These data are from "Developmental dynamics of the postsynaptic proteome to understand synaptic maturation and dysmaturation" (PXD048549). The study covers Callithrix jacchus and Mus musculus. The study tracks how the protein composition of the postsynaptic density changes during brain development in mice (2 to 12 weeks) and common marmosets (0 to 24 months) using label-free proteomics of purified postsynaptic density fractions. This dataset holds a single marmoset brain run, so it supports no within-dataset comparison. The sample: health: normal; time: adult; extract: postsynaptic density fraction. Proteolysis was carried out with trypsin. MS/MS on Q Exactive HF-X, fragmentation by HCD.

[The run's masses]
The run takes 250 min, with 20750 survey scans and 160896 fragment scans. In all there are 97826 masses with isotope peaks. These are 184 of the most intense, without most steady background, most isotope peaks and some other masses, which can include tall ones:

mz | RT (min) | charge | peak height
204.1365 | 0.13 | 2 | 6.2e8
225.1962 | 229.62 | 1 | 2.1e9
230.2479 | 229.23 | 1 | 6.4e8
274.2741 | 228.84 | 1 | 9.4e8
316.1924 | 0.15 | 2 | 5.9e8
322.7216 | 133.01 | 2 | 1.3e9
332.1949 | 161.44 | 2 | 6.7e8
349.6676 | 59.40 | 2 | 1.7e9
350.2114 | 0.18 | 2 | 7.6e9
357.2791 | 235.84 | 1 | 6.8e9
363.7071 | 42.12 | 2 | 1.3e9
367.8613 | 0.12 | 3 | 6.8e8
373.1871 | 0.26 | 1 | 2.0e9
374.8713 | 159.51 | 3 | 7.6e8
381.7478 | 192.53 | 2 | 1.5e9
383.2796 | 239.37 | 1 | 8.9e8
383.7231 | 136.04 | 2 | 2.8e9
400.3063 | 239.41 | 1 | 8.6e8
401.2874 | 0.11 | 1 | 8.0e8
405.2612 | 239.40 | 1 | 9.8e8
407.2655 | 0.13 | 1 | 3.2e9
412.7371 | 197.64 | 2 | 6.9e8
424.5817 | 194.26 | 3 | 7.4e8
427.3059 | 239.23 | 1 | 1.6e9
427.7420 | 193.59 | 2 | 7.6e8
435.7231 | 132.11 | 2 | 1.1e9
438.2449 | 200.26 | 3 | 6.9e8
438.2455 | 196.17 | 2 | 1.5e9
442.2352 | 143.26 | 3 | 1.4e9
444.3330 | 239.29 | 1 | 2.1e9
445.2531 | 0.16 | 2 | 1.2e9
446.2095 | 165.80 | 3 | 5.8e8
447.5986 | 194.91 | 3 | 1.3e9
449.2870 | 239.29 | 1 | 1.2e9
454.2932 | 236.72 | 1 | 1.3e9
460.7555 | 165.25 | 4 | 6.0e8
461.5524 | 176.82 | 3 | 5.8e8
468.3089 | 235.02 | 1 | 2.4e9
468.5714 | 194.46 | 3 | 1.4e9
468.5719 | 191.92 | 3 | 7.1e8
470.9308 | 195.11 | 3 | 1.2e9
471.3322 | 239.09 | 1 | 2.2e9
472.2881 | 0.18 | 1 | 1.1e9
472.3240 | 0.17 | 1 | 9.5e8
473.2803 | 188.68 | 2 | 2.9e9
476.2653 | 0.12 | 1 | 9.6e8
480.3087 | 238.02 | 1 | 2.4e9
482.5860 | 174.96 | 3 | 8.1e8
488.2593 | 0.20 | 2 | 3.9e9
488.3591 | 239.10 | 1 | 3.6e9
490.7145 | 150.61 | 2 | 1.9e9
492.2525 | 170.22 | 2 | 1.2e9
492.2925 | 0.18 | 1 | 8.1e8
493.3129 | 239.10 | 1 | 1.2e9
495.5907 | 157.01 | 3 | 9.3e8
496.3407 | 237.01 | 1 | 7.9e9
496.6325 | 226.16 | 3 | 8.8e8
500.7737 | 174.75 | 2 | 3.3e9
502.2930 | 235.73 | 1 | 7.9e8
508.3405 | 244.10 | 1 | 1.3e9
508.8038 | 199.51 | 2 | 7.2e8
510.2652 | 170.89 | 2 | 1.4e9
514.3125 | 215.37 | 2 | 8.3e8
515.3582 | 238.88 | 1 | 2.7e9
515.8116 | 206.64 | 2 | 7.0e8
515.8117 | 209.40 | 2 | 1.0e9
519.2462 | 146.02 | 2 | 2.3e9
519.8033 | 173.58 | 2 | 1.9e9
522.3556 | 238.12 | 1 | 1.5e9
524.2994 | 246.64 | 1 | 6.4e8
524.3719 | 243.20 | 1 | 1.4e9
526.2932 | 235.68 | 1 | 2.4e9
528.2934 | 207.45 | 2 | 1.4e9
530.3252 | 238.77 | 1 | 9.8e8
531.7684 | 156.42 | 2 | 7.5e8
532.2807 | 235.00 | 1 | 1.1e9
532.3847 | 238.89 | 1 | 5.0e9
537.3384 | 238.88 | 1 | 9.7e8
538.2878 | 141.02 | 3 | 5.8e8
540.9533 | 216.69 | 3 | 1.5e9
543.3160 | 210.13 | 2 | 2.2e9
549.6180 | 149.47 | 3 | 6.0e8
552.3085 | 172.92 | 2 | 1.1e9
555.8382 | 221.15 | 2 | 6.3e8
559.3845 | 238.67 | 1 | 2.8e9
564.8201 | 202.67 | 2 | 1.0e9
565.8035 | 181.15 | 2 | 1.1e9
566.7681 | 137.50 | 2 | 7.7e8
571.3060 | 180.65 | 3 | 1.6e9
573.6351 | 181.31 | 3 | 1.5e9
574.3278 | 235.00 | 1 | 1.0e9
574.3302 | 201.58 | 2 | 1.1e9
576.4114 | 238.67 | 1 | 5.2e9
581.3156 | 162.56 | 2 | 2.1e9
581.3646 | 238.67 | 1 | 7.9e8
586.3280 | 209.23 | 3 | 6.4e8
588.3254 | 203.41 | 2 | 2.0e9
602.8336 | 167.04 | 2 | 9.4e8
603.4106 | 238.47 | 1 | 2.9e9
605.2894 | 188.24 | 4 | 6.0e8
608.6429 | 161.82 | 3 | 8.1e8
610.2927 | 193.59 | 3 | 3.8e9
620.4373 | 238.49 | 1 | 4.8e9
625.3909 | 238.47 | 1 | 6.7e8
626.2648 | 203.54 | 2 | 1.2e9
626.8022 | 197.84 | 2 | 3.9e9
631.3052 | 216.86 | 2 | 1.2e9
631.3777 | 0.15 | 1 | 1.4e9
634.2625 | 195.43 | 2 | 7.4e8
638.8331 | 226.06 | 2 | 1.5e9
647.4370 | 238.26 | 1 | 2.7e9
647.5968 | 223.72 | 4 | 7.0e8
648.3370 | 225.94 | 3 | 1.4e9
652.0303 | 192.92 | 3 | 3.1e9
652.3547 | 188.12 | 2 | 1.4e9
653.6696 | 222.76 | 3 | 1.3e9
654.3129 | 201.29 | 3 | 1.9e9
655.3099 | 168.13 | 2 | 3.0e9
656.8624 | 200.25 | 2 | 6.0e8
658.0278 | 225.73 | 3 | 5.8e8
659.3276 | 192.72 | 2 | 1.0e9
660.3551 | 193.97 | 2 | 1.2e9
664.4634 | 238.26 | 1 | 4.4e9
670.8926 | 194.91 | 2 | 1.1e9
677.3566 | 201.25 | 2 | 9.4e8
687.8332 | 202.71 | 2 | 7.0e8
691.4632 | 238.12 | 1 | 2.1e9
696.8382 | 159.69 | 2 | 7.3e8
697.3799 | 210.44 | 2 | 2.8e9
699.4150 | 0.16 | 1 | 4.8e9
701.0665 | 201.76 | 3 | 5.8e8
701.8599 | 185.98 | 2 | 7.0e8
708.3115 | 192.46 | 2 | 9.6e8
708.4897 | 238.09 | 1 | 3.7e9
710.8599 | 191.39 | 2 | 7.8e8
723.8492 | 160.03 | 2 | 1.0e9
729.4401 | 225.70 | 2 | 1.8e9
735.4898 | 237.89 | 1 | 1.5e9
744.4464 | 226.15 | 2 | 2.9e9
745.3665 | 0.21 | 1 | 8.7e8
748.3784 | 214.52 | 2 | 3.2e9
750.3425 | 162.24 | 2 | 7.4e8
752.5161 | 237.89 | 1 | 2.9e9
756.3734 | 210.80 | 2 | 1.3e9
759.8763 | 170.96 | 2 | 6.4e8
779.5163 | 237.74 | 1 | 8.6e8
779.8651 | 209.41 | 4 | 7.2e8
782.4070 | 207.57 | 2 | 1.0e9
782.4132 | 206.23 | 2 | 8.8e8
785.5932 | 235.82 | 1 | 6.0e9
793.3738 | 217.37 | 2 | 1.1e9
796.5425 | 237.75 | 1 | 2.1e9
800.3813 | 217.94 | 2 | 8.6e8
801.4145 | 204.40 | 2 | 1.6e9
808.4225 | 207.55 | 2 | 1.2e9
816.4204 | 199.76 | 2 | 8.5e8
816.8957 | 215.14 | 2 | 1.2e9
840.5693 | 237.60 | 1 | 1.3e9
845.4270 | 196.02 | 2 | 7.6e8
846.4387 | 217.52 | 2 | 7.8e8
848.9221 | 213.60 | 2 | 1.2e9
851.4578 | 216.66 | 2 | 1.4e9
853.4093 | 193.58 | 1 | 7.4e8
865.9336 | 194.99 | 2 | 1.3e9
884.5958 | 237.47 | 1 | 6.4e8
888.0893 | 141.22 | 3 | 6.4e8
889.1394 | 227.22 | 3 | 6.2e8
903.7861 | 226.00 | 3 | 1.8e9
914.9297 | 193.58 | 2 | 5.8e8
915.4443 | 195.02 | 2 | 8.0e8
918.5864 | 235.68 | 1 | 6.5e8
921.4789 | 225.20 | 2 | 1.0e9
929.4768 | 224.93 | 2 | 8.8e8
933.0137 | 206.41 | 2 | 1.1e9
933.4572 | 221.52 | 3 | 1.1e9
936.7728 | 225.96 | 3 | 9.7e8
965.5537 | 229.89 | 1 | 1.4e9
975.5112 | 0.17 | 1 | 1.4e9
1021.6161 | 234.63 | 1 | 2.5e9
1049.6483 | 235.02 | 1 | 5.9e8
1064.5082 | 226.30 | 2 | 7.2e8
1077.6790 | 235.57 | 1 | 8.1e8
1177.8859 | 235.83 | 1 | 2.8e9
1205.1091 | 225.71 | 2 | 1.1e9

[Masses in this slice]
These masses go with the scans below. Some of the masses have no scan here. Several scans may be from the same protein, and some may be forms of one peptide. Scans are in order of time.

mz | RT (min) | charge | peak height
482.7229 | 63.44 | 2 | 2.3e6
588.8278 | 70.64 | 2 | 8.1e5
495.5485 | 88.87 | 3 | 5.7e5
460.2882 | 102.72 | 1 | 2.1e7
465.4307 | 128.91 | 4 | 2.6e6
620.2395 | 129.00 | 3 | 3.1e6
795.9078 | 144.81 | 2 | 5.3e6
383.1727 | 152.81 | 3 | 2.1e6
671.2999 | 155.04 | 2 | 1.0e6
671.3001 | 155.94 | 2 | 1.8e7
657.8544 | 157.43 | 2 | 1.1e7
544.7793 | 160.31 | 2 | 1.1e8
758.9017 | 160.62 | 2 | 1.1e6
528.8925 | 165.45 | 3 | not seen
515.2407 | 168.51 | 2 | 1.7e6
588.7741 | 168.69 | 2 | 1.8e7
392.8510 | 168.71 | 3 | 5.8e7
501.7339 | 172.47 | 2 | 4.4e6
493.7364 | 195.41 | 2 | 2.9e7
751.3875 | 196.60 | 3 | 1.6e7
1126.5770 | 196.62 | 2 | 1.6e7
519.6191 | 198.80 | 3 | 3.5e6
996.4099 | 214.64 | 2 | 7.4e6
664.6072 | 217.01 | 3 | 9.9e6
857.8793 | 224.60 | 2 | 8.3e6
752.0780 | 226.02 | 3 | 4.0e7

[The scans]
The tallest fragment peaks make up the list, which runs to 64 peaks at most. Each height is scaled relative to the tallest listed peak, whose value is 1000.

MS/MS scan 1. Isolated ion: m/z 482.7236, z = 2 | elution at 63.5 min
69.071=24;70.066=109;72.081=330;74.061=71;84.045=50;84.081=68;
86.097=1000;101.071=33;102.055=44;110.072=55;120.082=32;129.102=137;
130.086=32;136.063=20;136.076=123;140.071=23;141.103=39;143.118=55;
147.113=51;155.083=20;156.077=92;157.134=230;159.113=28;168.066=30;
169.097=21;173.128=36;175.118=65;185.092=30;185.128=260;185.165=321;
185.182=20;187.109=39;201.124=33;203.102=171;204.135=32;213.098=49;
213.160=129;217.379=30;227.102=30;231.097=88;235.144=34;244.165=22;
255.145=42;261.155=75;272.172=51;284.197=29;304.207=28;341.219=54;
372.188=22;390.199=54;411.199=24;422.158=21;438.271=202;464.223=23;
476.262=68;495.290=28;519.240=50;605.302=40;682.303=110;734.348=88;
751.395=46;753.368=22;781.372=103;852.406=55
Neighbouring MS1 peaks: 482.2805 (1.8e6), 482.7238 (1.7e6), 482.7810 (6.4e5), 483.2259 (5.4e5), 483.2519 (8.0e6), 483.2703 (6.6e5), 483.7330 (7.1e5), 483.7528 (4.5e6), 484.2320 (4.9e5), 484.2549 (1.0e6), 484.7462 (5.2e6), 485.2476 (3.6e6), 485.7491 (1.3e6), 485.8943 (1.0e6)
Sequence: TEEEGFPR
Confidence: very high
Alternatives: -
Protein: Versican core protein (VCAN, F7ECL4)
Assigned peaks:
imm(P) 70.066
a1 74.061
imm(E-18) 84.045
imm(E) 102.055
imm(F) 120.082
y1 175.118
a2 203.102
b2 231.097
y2-17 255.145
y2 272.172
y4 476.262
y5 605.302
y6 734.348
Apparently also in the isolation window: IAVYEEGGK, charge 2, m/z 483.25; its peaks: y1 147.113, b2 185.128, y2 204.135, y3 261.155, b3 284.197, y4 390.199, y5 519.240, y6 682.303, y7 781.372, y8 852.406

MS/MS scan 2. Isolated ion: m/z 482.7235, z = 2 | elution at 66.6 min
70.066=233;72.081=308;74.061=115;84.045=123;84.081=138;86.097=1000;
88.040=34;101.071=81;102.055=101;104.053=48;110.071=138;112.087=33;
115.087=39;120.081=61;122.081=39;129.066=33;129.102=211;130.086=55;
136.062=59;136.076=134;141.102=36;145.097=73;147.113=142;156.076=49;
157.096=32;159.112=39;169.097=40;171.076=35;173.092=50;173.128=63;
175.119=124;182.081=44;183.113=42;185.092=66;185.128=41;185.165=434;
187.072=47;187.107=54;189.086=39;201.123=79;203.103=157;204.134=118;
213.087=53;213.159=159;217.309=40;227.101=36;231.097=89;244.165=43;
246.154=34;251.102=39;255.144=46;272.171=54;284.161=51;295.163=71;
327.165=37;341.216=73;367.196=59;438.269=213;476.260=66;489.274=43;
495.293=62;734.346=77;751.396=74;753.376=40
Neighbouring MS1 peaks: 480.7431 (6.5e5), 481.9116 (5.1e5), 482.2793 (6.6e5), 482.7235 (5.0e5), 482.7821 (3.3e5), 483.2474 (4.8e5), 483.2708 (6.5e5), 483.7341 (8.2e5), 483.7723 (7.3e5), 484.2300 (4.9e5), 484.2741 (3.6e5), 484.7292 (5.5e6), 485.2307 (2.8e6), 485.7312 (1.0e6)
Same precursor as scan 1, but 3 min later. The peaks in common include that scan's b2, y1, y2, y4 and y6.
Sequence: TEEEGFPR
Confidence: very high
Alternatives: -
Protein: Versican core protein (VCAN, F7ECL4)
Assigned peaks:
imm(P) 70.066
a1 74.061
imm(E-18) 84.045
imm(E) 102.055
imm(R-17) 112.087
imm(F) 120.081
y1 175.119
a2 203.103
b2-18 213.087
b2 231.097
y2-17 255.144
y2 272.171
y4 476.260
y6 734.346

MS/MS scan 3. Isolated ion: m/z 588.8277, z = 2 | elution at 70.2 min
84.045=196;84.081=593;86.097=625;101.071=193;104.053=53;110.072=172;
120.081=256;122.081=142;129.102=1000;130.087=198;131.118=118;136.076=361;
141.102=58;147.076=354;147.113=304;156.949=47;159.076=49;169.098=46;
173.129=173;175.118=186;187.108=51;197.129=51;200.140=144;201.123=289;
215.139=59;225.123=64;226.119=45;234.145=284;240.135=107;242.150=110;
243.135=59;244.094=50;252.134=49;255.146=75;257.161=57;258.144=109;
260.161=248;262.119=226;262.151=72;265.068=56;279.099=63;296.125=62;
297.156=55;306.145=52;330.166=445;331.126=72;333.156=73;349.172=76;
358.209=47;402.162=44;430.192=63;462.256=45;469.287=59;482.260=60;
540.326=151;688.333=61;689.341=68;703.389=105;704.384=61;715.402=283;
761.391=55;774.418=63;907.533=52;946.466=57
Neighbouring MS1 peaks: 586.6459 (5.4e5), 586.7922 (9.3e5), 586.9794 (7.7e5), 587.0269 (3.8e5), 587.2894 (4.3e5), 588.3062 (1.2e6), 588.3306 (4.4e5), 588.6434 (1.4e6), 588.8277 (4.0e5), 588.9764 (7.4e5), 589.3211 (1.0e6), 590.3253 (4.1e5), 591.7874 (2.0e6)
Sequence: unknown

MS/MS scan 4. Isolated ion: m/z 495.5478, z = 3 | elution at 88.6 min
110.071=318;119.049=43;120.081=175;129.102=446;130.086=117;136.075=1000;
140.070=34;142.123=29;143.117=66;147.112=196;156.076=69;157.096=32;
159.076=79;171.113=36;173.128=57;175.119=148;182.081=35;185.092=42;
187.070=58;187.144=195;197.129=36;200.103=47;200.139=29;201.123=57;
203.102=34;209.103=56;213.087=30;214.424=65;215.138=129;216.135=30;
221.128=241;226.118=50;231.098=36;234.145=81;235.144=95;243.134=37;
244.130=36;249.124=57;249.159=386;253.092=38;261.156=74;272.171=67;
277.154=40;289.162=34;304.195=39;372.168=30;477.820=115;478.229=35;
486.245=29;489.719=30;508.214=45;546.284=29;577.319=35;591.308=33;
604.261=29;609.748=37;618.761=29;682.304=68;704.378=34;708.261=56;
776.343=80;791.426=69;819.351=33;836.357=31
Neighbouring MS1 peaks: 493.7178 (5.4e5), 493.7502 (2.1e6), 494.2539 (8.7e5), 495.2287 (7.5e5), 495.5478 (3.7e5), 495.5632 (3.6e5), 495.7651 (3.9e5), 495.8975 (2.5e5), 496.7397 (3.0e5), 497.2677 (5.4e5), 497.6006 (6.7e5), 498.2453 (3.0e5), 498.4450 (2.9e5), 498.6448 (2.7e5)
Sequence: TFEEAAKEC(+58.01)ENR
Confidence: moderate
Alternatives: -
Protein: Versican core protein (VCAN, F7ECL4), if the peptide is right
Assigned peaks:
imm(F) 120.081
y1 175.119
a2 221.128
b2 249.124
y2 289.162
y8(2+) 489.719
y10(2+) 618.761
y5 708.261
y6 836.357

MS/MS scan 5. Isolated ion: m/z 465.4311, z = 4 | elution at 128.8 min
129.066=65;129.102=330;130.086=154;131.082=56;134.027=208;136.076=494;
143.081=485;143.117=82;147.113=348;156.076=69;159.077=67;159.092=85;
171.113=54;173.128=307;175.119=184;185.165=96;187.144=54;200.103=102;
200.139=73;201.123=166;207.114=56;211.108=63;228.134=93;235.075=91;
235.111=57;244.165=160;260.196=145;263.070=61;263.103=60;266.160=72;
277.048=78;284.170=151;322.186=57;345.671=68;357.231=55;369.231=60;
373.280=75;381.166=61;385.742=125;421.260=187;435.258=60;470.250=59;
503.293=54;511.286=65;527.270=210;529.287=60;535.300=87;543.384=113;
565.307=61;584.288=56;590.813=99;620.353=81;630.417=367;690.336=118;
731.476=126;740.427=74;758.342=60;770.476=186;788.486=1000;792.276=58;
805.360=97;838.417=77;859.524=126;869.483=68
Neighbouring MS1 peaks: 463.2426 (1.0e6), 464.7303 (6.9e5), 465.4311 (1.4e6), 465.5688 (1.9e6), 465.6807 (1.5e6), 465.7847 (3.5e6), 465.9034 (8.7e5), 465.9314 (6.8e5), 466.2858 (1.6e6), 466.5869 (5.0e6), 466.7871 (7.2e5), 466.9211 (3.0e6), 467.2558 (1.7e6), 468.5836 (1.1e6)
Sequence: C(+58.01)ERDTETC(+58.01)DYGWHK
Confidence: very high
Alternatives: -
Protein: Versican core protein (VCAN, F7ECL4)
Assigned peaks:
y1-18 129.102
y1-17 130.086
a1 134.027
imm(Y) 136.076
y1 147.113
imm(W) 159.092
a2 263.070
y2-18 266.160
y2 284.170
y5(2+) 345.671
int. GWH 381.166
y3 470.250
y4 527.270
y5 690.336
b6 792.276
y6 805.360

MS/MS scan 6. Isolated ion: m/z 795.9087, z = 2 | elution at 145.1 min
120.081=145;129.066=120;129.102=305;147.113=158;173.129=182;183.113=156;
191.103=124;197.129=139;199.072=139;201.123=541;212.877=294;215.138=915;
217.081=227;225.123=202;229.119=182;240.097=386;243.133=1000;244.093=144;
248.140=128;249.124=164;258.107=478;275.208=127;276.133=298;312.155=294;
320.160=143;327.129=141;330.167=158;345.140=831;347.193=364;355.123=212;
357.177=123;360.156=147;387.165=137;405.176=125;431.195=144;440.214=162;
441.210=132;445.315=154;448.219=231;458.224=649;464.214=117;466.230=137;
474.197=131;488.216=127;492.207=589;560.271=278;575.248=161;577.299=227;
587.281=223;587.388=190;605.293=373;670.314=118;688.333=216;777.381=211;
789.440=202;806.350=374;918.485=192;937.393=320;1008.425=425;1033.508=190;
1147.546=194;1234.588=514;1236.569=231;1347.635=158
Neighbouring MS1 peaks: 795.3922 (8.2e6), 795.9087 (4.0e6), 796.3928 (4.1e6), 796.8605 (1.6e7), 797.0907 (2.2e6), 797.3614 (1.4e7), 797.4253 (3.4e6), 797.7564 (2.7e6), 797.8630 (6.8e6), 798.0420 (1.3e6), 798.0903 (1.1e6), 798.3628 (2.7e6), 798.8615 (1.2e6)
Sequence: no confident match

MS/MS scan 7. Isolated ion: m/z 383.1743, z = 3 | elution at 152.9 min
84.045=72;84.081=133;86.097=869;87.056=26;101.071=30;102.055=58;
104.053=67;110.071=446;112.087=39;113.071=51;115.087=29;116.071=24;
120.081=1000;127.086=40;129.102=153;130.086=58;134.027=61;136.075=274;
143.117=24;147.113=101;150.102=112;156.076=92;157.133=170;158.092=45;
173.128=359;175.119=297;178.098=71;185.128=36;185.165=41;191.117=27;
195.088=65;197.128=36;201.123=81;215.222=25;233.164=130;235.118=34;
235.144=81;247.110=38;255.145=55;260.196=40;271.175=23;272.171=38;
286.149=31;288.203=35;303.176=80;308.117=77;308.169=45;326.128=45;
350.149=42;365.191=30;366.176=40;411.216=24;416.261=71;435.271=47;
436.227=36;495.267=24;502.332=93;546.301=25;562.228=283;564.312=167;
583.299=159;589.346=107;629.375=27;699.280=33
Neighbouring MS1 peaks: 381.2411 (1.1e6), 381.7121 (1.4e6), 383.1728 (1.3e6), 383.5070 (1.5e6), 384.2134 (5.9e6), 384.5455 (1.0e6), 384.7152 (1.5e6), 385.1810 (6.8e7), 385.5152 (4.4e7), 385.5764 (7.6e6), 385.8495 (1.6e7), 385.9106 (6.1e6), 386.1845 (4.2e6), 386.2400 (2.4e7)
Sequence: FLGMHPC(+58.01)ER
Confidence: high
Alternatives: -
Protein: Coatomer subunit gamma-1 (Copg1, Q9QZE5, Mus musculus)
Assigned peaks:
imm(E-18) 84.045
imm(L/I) 86.097
imm(E) 102.055
imm(M) 104.053
imm(H) 110.071
imm(R-17) 112.087
imm(F) 120.081
y1-17 158.092
y1 175.119
a2 233.164
int. HP 235.118
y2-18 286.149
int. GMH 326.128
y5(2+) 350.149
y4 562.228
y5 699.280

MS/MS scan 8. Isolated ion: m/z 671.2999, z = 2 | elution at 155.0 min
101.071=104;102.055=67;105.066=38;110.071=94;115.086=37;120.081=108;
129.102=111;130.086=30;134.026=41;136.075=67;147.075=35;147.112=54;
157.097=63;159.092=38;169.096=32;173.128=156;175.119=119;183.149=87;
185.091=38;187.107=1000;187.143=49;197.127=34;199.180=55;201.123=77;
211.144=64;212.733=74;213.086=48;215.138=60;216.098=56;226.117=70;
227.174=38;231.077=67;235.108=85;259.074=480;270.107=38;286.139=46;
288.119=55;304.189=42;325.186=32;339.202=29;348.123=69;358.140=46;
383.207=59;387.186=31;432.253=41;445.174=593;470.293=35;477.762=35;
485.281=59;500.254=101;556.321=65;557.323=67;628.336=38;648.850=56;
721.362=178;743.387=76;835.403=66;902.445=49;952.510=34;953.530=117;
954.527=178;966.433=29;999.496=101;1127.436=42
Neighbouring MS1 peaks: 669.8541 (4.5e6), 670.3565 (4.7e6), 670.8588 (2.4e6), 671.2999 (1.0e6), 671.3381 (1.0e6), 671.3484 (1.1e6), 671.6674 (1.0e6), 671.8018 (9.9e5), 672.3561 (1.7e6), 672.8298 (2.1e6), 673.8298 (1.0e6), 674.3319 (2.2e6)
Sequence: ITC(+58.01)MNPSAYQR
Confidence: high
Alternatives: -
Protein: Versican core protein (VCAN, F7ECL4)
Assigned peaks:
imm(Q) 101.071
imm(Y) 136.075
y1 175.119
a2 187.143
b2-18 197.127
b2 215.138
b3-18 358.140
y6 721.362
y7 835.403
y8 966.433
Apparently also in the isolation window: VGETPLADAPAAAR, charge 2, m/z 669.85; its peaks: b2 157.097, b3 286.139, b4 387.186, y5 485.281, y6 556.321

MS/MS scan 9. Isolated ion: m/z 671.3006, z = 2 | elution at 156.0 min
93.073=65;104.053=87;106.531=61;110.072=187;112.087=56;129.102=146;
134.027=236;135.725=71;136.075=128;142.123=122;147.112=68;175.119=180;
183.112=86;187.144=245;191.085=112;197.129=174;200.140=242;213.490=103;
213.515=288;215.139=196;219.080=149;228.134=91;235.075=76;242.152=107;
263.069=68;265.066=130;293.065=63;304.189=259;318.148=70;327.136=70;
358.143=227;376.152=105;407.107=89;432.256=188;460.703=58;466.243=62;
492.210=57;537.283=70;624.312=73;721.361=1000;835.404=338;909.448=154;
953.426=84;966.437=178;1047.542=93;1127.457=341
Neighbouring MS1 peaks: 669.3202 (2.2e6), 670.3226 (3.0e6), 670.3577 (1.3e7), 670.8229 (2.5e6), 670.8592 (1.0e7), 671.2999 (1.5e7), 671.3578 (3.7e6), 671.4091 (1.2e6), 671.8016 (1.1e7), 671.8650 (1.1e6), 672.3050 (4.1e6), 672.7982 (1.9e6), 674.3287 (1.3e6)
The same precursor as scan 8. The peaks in common include that scan's b2, y1, y6, y7 and y8.
Sequence: ITC(+58.01)MNPSAYQR
Confidence: very high
Alternatives: -
Protein: Versican core protein (VCAN, F7ECL4)
Assigned peaks:
imm(M) 104.053
imm(R-17) 112.087
imm(Y) 136.075
y1 175.119
a2 187.144
b2-18 197.129
b2 215.139
int. TC(+58.01)-28 235.075
int. TC(+58.01) 263.069
b3-18 358.143
b3 376.152
int. C(+58.01)MN 407.107
y3 466.243
y4 537.283
y5 624.312
y6 721.361
y7 835.404
y8 966.437
y9 1127.457

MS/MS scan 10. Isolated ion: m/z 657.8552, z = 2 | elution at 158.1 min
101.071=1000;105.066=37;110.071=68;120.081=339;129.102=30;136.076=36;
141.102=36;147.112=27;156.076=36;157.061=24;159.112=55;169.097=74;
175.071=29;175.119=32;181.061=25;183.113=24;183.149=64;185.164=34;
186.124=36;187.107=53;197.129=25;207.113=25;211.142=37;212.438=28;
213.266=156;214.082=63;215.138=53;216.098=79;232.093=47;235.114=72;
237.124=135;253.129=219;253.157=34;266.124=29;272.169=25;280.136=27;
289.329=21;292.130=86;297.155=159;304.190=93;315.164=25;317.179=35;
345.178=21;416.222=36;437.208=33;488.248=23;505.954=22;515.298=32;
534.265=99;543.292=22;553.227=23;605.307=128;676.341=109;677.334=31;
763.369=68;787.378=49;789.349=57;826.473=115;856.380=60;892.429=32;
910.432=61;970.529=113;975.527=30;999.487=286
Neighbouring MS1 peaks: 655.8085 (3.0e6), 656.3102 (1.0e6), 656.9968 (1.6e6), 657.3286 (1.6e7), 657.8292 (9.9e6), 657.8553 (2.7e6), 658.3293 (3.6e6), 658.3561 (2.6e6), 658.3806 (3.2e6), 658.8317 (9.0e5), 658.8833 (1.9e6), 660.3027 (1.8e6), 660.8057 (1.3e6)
Sequence: SSGLGSPTIVGSPR
Confidence: high
Alternatives: -
Protein: Myeloid-associated differentiation marker (MYADM, F6ZUF5)
Assigned peaks:
b2-18 157.061
b2 175.071
y1 175.119
b3-18 214.082
b3 232.093
y2 272.169
a4 317.179
b4 345.178
y4 416.222
y5 515.298
y8 826.473
y10 970.529

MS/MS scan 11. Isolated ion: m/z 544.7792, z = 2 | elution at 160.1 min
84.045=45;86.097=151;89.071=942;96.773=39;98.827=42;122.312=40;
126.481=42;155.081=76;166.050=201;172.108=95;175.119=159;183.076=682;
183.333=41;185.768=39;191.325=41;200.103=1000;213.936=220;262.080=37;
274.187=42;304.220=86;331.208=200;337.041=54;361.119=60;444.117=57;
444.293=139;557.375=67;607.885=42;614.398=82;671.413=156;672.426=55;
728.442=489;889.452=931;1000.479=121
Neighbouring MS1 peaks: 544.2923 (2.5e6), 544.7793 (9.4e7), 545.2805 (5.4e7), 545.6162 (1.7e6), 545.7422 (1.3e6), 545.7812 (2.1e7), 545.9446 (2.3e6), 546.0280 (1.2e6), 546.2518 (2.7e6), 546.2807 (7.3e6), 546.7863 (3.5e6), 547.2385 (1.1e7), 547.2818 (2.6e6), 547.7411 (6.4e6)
Sequence: AQC(+58.01)GGGLLGVR
Confidence: very high
Alternatives: -
Protein: Versican core protein (VCAN, F7ECL4)
Assigned peaks:
imm(Q-17) 84.045
imm(L/I) 86.097
a2 172.108
y1 175.119
b2-17 183.076
b2 200.103
y2 274.187
y3 331.208
b3 361.119
y4 444.293
y5 557.375
y6 614.398
y7 671.413
y8 728.442
y9 889.452
y10-17 1000.479

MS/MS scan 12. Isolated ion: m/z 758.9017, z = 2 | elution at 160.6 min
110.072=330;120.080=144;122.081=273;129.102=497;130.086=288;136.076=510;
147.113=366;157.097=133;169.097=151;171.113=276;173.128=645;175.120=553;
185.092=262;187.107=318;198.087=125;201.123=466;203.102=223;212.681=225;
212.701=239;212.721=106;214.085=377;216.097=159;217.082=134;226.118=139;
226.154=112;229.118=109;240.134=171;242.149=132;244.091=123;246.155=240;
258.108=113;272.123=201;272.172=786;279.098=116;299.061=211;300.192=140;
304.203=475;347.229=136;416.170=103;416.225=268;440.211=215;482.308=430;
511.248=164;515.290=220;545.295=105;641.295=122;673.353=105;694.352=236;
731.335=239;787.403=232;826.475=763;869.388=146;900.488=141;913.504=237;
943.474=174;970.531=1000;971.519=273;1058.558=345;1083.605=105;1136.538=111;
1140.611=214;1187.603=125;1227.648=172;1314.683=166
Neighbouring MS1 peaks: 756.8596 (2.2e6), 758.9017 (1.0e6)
Relative to scan 10, the neutral mass is about 202.09 Da heavier. The peaks in common include scan 10's y1, y2, y4, y5, y8 and y10.
Sequence: TTSSGLGSPTIVGSPR
Confidence: very high
Alternatives: -
Protein: Myeloid-associated differentiation marker (MYADM, F6ZUF5)
Assigned peaks:
y1 175.120
b2-18 185.092
b2 203.102
b3-18 272.123
y2 272.172
b5-18 416.170
y4 416.225
y5 515.290
y8 826.475
y9 913.504
y10 970.531
y11 1083.605
b13-18 1140.611
y13 1227.648
y14 1314.683

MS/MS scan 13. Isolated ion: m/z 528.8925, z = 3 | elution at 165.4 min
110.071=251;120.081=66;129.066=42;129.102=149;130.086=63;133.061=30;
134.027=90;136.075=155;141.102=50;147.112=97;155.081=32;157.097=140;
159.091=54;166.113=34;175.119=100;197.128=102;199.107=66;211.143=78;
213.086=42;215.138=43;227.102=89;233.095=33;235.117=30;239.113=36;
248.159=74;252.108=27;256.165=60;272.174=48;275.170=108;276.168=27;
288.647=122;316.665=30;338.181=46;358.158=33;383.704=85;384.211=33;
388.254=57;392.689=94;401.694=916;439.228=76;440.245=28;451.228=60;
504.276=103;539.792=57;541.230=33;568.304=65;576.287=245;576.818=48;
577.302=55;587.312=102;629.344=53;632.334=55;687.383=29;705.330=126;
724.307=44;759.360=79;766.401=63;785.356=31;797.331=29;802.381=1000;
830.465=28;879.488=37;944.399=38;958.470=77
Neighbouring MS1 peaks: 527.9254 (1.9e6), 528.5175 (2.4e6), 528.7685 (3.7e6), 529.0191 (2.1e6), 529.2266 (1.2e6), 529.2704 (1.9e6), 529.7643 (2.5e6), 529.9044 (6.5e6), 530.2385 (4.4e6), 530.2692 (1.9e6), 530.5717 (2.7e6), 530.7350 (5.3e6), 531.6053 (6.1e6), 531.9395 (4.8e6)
Sequence: HNYYVC(+58.01)DWDRR
Confidence: high
Alternatives: -
Protein: Myeloid-associated differentiation marker (MYADM, F6ZUF5)
Assigned peaks:
imm(H) 110.071
imm(Y) 136.075
imm(W) 159.091
y2(2+) 166.113
y1 175.119
b2 252.108
y4(2+) 316.665
y10(2+) 724.307

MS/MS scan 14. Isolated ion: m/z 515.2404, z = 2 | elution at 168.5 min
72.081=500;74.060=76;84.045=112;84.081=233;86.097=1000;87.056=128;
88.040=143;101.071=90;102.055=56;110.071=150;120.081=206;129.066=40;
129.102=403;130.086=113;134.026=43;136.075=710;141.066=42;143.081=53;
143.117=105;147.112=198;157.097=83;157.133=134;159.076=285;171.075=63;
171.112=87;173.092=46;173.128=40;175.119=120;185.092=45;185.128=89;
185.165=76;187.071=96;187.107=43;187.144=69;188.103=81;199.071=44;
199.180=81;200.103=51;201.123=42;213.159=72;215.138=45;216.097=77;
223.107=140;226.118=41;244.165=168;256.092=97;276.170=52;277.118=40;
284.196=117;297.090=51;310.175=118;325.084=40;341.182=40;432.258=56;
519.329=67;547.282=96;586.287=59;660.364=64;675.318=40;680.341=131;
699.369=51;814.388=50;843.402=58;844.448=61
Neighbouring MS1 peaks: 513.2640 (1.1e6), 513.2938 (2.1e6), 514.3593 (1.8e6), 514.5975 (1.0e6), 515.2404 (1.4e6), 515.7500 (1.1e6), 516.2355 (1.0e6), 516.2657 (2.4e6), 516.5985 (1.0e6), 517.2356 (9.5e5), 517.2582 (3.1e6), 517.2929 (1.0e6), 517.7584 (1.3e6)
Sequence: DAYC(+58.01)FKPK
Confidence: high
Alternatives: -
Protein: Versican core protein (VCAN, F7ECL4)
Assigned peaks:
imm(K-17) 84.081
a1 88.040
imm(F) 120.081
y1-18 129.102
y1-17 130.086
imm(Y) 136.075
y1 147.112
a2 159.076
b2 187.071
y2 244.165
y4 519.329
y5 680.341
y6 843.402

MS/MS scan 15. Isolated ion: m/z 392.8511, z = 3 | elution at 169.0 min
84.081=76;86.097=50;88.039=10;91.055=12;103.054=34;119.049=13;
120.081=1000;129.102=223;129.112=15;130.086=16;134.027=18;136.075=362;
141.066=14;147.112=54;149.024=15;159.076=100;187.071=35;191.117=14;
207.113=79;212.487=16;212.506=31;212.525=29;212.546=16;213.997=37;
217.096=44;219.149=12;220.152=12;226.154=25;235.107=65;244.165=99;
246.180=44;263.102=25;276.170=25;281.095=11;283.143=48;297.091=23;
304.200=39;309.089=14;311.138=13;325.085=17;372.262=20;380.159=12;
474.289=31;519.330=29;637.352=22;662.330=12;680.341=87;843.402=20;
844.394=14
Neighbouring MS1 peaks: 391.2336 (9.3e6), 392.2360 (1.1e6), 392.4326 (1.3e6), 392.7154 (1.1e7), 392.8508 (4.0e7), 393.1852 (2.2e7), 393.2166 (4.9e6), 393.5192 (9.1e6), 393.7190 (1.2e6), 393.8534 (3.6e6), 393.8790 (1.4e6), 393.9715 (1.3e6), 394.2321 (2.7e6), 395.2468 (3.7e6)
Against scan 14, this peptide measures about 147.07 Da heavier. Shared peaks include that scan's y1, y2, y4, y5 and y6.
Sequence: FDAYC(+58.01)FKPK
Confidence: very high
Alternatives: -
Protein: Versican core protein (VCAN, F7ECL4)
Assigned peaks:
imm(K-17) 84.081
imm(D) 88.039
imm(F) 120.081
y1-18 129.102
y1-17 130.086
imm(Y) 136.075
y1 147.112
int. DA-28 159.076
int. DA 187.071
y2-18 226.154
a2 235.107
y2 244.165
b2 263.102
int. FK 276.170
int. C(+58.01)F-28 281.095
int. YC(+58.01)-28 297.091
int. C(+58.01)F 309.089
int. YC(+58.01) 325.085
y3 372.262
y4 519.330
y5 680.341
y6 843.402

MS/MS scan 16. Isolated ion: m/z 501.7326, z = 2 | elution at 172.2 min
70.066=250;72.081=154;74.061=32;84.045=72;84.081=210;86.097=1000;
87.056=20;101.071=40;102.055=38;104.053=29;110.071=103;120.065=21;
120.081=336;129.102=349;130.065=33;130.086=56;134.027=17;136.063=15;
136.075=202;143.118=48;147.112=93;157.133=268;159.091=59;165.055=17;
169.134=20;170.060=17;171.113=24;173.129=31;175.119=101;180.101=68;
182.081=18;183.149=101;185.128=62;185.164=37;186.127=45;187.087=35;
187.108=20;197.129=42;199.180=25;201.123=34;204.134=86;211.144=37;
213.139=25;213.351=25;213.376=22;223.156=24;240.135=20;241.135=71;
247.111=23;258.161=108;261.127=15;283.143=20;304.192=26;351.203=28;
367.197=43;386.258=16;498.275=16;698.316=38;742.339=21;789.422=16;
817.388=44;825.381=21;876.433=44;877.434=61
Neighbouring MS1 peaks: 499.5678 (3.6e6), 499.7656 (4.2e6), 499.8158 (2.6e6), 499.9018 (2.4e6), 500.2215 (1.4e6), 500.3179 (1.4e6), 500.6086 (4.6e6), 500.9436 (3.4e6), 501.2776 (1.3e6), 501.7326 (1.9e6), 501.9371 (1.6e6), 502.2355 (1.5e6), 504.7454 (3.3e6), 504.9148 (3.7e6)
Sequence: IM(+15.99)EDFFGK
Confidence: very high
Alternatives: -
Protein: Versican core protein (VCAN, F7ECL4)
Assigned peaks:
imm(E-18) 84.045
imm(K-17) 84.081
imm(L/I) 86.097
imm(E) 102.055
imm(M) 104.053
imm(F) 120.081
y1-18 129.102
y1-17 130.086
y1 147.112
y2-17 187.108
b2-64 197.129
y2 204.134
b2 261.127
y3 351.203
y4 498.275
y6 742.339
y7-64 825.381

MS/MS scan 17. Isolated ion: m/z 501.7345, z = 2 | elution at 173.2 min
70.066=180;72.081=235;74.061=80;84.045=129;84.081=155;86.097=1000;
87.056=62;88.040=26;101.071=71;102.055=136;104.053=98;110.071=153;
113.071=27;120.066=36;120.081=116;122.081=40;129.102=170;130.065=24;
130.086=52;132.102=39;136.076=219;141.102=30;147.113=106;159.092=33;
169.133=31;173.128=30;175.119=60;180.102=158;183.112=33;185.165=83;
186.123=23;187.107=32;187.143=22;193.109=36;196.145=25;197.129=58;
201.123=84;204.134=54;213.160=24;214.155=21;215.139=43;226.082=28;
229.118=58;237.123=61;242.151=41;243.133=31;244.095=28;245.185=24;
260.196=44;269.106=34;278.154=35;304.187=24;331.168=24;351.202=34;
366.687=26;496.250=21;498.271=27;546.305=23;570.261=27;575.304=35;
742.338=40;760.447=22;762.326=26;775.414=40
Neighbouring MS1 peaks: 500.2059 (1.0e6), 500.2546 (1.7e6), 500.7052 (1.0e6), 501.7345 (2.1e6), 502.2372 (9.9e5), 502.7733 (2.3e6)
Same precursor as scan 16. Recurring here: scan 16's y1, y2, y3, y4 and y6.
Sequence: IM(+15.99)EDFFGK
Confidence: very high
Alternatives: -
Protein: Versican core protein (VCAN, F7ECL4)
Assigned peaks:
imm(E-18) 84.045
imm(K-17) 84.081
imm(L/I) 86.097
imm(D) 88.040
imm(E) 102.055
imm(M) 104.053
imm(F) 120.081
y1-18 129.102
y1-17 130.086
y1 147.113
y2-18 186.123
y2-17 187.107
b2-64 197.129
y2 204.134
y3 351.202
y4 498.271
y6 742.338

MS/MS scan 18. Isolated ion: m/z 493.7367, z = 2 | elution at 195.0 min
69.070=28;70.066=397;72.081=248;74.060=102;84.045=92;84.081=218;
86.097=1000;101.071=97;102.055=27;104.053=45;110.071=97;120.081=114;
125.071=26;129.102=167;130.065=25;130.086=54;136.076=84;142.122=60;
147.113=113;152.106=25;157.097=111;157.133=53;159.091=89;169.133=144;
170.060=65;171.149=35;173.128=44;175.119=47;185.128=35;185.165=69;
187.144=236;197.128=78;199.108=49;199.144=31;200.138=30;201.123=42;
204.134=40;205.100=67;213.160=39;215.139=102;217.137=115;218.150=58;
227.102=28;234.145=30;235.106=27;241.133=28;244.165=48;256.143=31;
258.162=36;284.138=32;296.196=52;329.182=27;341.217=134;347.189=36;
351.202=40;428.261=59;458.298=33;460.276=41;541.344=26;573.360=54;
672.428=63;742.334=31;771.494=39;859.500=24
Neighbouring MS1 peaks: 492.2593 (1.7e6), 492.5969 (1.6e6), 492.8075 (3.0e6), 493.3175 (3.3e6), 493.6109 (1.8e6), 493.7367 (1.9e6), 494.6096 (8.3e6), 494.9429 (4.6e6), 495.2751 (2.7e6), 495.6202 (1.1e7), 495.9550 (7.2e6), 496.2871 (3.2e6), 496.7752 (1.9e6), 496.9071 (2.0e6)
Against scan 16, the neutral mass is about 15.99 Da lighter. Recurring here: that scan's y1, y2, y3 and y6.
Sequence: IMEDFFGK
Confidence: very high
Alternatives: -
Protein: Versican core protein (VCAN, F7ECL4)
Assigned peaks:
imm(E-18) 84.045
imm(K-17) 84.081
imm(L/I) 86.097
imm(E) 102.055
imm(M) 104.053
imm(F) 120.081
y1-18 129.102
y1-17 130.086
y1 147.113
y2 204.134
a2 217.137
y3 351.202
y6 742.334

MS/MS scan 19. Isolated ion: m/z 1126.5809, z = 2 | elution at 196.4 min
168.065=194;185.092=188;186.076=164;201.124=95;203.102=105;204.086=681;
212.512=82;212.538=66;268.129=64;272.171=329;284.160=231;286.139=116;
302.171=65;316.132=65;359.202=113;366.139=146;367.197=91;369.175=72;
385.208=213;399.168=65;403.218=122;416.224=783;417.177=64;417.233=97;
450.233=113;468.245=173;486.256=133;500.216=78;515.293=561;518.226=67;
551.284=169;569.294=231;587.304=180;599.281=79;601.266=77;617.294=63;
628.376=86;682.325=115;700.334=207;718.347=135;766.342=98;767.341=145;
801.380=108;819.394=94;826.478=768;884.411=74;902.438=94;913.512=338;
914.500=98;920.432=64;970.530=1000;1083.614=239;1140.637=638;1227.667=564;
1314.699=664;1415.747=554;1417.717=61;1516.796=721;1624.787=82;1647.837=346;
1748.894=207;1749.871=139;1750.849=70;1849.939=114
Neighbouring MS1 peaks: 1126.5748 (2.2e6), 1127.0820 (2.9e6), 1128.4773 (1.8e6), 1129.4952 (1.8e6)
Against scan 12, this peptide measures about 735.36 Da heavier. The peaks in common include scan 12's y4, y5, y8, y9, y10, y11, y13 and y14.
Sequence: TTVTTTMTTSSGLGSPTIVGSPR
Confidence: very high
Alternatives: -
Protein: Myeloid-associated differentiation marker (MYADM, F6ZUF5)
Assigned peaks:
b2-18 185.092
int. TV 201.124
b2 203.102
int. SPT-18 268.129
y2 272.171
b3-18 284.160
int. SPT 286.139
b3 302.171
y3 359.202
b4-18 385.208
b4 403.218
y4 416.224
b5-18 486.256
y5 515.293
b6-18 587.304
y6 628.376
b7-18 718.347
b8-18 819.394
y8 826.478
y9 913.512
b9-18 920.432
y10 970.530
y11 1083.614
y12 1140.637
y13 1227.667
y14 1314.699
y15 1415.747
y16 1516.796
y17 1647.837
y18 1748.894
y19 1849.939

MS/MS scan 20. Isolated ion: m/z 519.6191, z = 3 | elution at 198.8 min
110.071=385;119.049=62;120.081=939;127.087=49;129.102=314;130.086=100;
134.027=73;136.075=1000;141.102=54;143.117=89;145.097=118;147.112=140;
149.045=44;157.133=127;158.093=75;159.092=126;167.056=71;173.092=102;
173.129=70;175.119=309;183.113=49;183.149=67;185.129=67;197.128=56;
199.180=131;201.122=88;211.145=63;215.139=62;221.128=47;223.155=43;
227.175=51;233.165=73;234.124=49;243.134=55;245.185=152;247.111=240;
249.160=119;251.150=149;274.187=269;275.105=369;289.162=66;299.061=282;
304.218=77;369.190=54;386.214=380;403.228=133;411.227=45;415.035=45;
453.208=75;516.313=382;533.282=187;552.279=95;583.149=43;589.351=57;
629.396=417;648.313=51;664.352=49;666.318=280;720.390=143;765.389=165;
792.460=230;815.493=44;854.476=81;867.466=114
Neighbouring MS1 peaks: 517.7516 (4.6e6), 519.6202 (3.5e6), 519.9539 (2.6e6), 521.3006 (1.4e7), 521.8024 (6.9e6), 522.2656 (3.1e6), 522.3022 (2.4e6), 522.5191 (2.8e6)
Sequence: LHSDVNVYIIEVR
Confidence: very high
Alternatives: -
Protein: Versican core protein (VCAN, F7ECL4)
Assigned peaks:
imm(H) 110.071
imm(Y) 136.075
y1-17 158.093
y1 175.119
int. II-28 199.180
int. IE-28 215.139
a2 223.155
int. II 227.175
int. IE 243.134
b2 251.150
y2 274.187
y3 403.228
b4 453.208
y4 516.313
b5 552.279
y5 629.396
b6-18 648.313
b6 666.318
b7 765.389
y6 792.460

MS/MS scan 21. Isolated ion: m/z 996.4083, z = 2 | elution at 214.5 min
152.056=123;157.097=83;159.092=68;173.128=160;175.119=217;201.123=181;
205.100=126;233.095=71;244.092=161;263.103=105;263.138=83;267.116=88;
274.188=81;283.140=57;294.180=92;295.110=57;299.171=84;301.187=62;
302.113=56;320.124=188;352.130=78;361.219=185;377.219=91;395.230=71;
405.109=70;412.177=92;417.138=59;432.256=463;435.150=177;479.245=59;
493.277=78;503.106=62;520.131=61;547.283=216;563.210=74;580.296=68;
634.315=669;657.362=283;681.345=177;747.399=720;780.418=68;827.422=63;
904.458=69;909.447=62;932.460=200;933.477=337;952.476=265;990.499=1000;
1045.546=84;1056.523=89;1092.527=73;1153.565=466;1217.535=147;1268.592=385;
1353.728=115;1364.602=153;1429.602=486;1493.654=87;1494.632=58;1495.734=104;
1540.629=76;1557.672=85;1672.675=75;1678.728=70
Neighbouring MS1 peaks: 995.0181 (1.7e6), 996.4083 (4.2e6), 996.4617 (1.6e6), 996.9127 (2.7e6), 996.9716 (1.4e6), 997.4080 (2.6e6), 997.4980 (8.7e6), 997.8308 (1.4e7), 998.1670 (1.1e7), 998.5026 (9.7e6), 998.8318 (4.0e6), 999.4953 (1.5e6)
Sequence: N(+0.98)GFDQC(+58.01)DYGWLSDASVR
Confidence: high
Alternatives: -
Protein: Versican core protein (VCAN, F7ECL4)
Assigned peaks:
imm(W) 159.092
int. LS-28 173.128
y1 175.119
int. LS 201.123
int. DQ 244.092
int. FD 263.103
y2 274.188
b3-18 302.113
b3 320.124
y3 361.219
int. DQC(+58.01) 405.109
b4-18 417.138
y4 432.256
b4 435.150
int. DQC(+58.01)D 520.131
y5 547.283
b5 563.210
y6 634.315
y7 747.399
y8 933.477
y9 990.499
y10 1153.565
y11 1268.592
y12 1429.602
y13-17 1540.629
y13 1557.672
y14 1672.675

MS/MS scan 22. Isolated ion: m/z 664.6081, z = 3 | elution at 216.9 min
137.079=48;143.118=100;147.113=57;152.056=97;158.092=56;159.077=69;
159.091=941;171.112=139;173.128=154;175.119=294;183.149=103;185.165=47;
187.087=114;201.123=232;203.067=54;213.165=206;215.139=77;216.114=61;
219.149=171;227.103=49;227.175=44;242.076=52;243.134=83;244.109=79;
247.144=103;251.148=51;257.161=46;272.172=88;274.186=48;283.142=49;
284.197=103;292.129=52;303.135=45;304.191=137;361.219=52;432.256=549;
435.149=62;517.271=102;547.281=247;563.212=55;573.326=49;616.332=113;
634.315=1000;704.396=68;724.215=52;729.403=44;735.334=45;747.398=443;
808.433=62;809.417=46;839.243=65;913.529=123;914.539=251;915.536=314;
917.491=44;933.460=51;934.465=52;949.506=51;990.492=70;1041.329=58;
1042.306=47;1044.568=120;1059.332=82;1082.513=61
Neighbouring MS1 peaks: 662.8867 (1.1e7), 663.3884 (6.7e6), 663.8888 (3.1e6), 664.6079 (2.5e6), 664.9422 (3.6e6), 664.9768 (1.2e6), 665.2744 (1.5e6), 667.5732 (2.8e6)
Same neutral mass as scan 21, in a different charge state, but 2 min later. Shared peaks include that scan's y1, y2, y3, y4, y5, y6, y7 and y9.
Sequence: N(+0.98)GFDQC(+58.01)DYGWLSDASVR
Confidence: high
Alternatives: -
Protein: Versican core protein (VCAN, F7ECL4)
Assigned peaks:
y1-17 158.092
int. AS 159.077
imm(W) 159.091
int. LS-28 173.128
y1 175.119
int. LS 201.123
int. SD 203.067
int. GW-28 216.114
int. GW 244.109
y2-17 257.161
y2 274.186
a3 292.129
y3 361.219
y4 432.256
b4 435.149
y5 547.281
b5 563.212
y6 634.315
b6 724.215
y7 747.398
b7 839.243
y9 990.492
b9-18 1041.329
b9-17 1042.306
b9 1059.332

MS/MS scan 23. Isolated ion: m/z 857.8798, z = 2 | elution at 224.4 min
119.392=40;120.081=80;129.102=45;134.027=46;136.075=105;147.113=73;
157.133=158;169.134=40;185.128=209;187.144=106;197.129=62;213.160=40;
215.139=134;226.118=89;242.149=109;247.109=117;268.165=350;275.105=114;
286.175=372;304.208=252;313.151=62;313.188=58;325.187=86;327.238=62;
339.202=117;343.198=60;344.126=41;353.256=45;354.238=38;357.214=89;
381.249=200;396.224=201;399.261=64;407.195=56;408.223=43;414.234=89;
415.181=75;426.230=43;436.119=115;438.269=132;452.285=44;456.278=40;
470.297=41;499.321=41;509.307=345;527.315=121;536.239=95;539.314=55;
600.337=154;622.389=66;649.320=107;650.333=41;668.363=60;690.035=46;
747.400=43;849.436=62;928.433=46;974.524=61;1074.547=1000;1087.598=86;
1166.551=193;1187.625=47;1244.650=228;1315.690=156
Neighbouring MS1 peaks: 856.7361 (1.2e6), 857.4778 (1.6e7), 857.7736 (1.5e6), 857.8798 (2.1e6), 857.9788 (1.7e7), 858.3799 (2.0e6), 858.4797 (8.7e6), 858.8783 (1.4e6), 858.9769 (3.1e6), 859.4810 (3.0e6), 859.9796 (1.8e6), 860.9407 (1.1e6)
Sequence: C(+58.01)LC(+58.01)LPSYIGALC(+58.01)ER
Confidence: very low
Alternatives: -
Protein: Versican core protein (VCAN, F7ECL4), if the peptide is right
Assigned peaks:
a1 134.027
imm(Y) 136.075
a2 247.109
b2 275.105
b3 436.119
y10 1166.551
Apparently also in the isolation window: AITIAGIPQSIIEC(+58.01)VK, charge 2, m/z 857.48; its peaks: y1 147.113, b2 185.128, b3 286.175, b4 399.261, y3 407.195, b5 470.297, b6 527.315, y4 536.239, y5 649.320, y7 849.436, y9 1074.547, y11 1244.650, y12 1315.690

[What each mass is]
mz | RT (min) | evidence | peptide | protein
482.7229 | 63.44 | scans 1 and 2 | TEEEGFPR | VCAN
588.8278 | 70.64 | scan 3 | unlabelled | -
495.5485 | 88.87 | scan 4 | TFEEAAKEC(+58.01)ENR (uncertain) | VCAN, if the peptide is right
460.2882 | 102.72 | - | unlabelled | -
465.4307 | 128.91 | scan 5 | C(+58.01)ERDTETC(+58.01)DYGWHK | VCAN
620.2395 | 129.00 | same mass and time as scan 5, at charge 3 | C(+58.01)ERDTETC(+58.01)DYGWHK | VCAN
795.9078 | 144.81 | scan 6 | unlabelled | -
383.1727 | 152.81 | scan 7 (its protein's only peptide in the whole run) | FLGMHPC(+58.01)ER | Copg1 (rests on one peptide)
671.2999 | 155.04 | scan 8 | ITC(+58.01)MNPSAYQR | VCAN
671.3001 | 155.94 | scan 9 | ITC(+58.01)MNPSAYQR | VCAN
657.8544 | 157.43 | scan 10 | SSGLGSPTIVGSPR | MYADM
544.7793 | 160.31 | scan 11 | AQC(+58.01)GGGLLGVR | VCAN
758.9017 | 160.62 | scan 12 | TTSSGLGSPTIVGSPR | MYADM
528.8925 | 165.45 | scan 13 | HNYYVC(+58.01)DWDRR | MYADM
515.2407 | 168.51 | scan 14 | DAYC(+58.01)FKPK | VCAN
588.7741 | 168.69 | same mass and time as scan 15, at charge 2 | FDAYC(+58.01)FKPK | VCAN
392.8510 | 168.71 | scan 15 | FDAYC(+58.01)FKPK | VCAN
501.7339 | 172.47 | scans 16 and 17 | IM(+15.99)EDFFGK | VCAN
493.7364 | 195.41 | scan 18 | IMEDFFGK | VCAN
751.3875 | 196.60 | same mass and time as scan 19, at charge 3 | TTVTTTMTTSSGLGSPTIVGSPR | MYADM
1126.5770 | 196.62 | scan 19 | TTVTTTMTTSSGLGSPTIVGSPR | MYADM
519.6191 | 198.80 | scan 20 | LHSDVNVYIIEVR | VCAN
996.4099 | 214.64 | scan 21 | N(+0.98)GFDQC(+58.01)DYGWLSDASVR | VCAN
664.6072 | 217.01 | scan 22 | N(+0.98)GFDQC(+58.01)DYGWLSDASVR | VCAN
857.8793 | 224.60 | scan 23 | C(+58.01)LC(+58.01)LPSYIGALC(+58.01)ER (only a guess) | VCAN, if the peptide is right
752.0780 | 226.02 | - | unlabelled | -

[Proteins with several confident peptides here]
- Scans 1, 2, 5, 8, 9, 11, 14, 15, 16, 17, 18, 20, 21 and 22: 9 peptides of Versican core protein (VCAN, F7ECL4). These scans cover residues 289-305, 313-323, 341-349, 632-639, 717-724, 1319-1331, 3165-3178 and 3353-3363 of its 3399 residues. Scans 4 and 23 may belong here too.
- Scans 10, 12, 13 and 19: 4 peptides of Myeloid-associated differentiation marker (MYADM, F6ZUF5). These scans cover residues 8-30 and 283-293 of its 322 residues.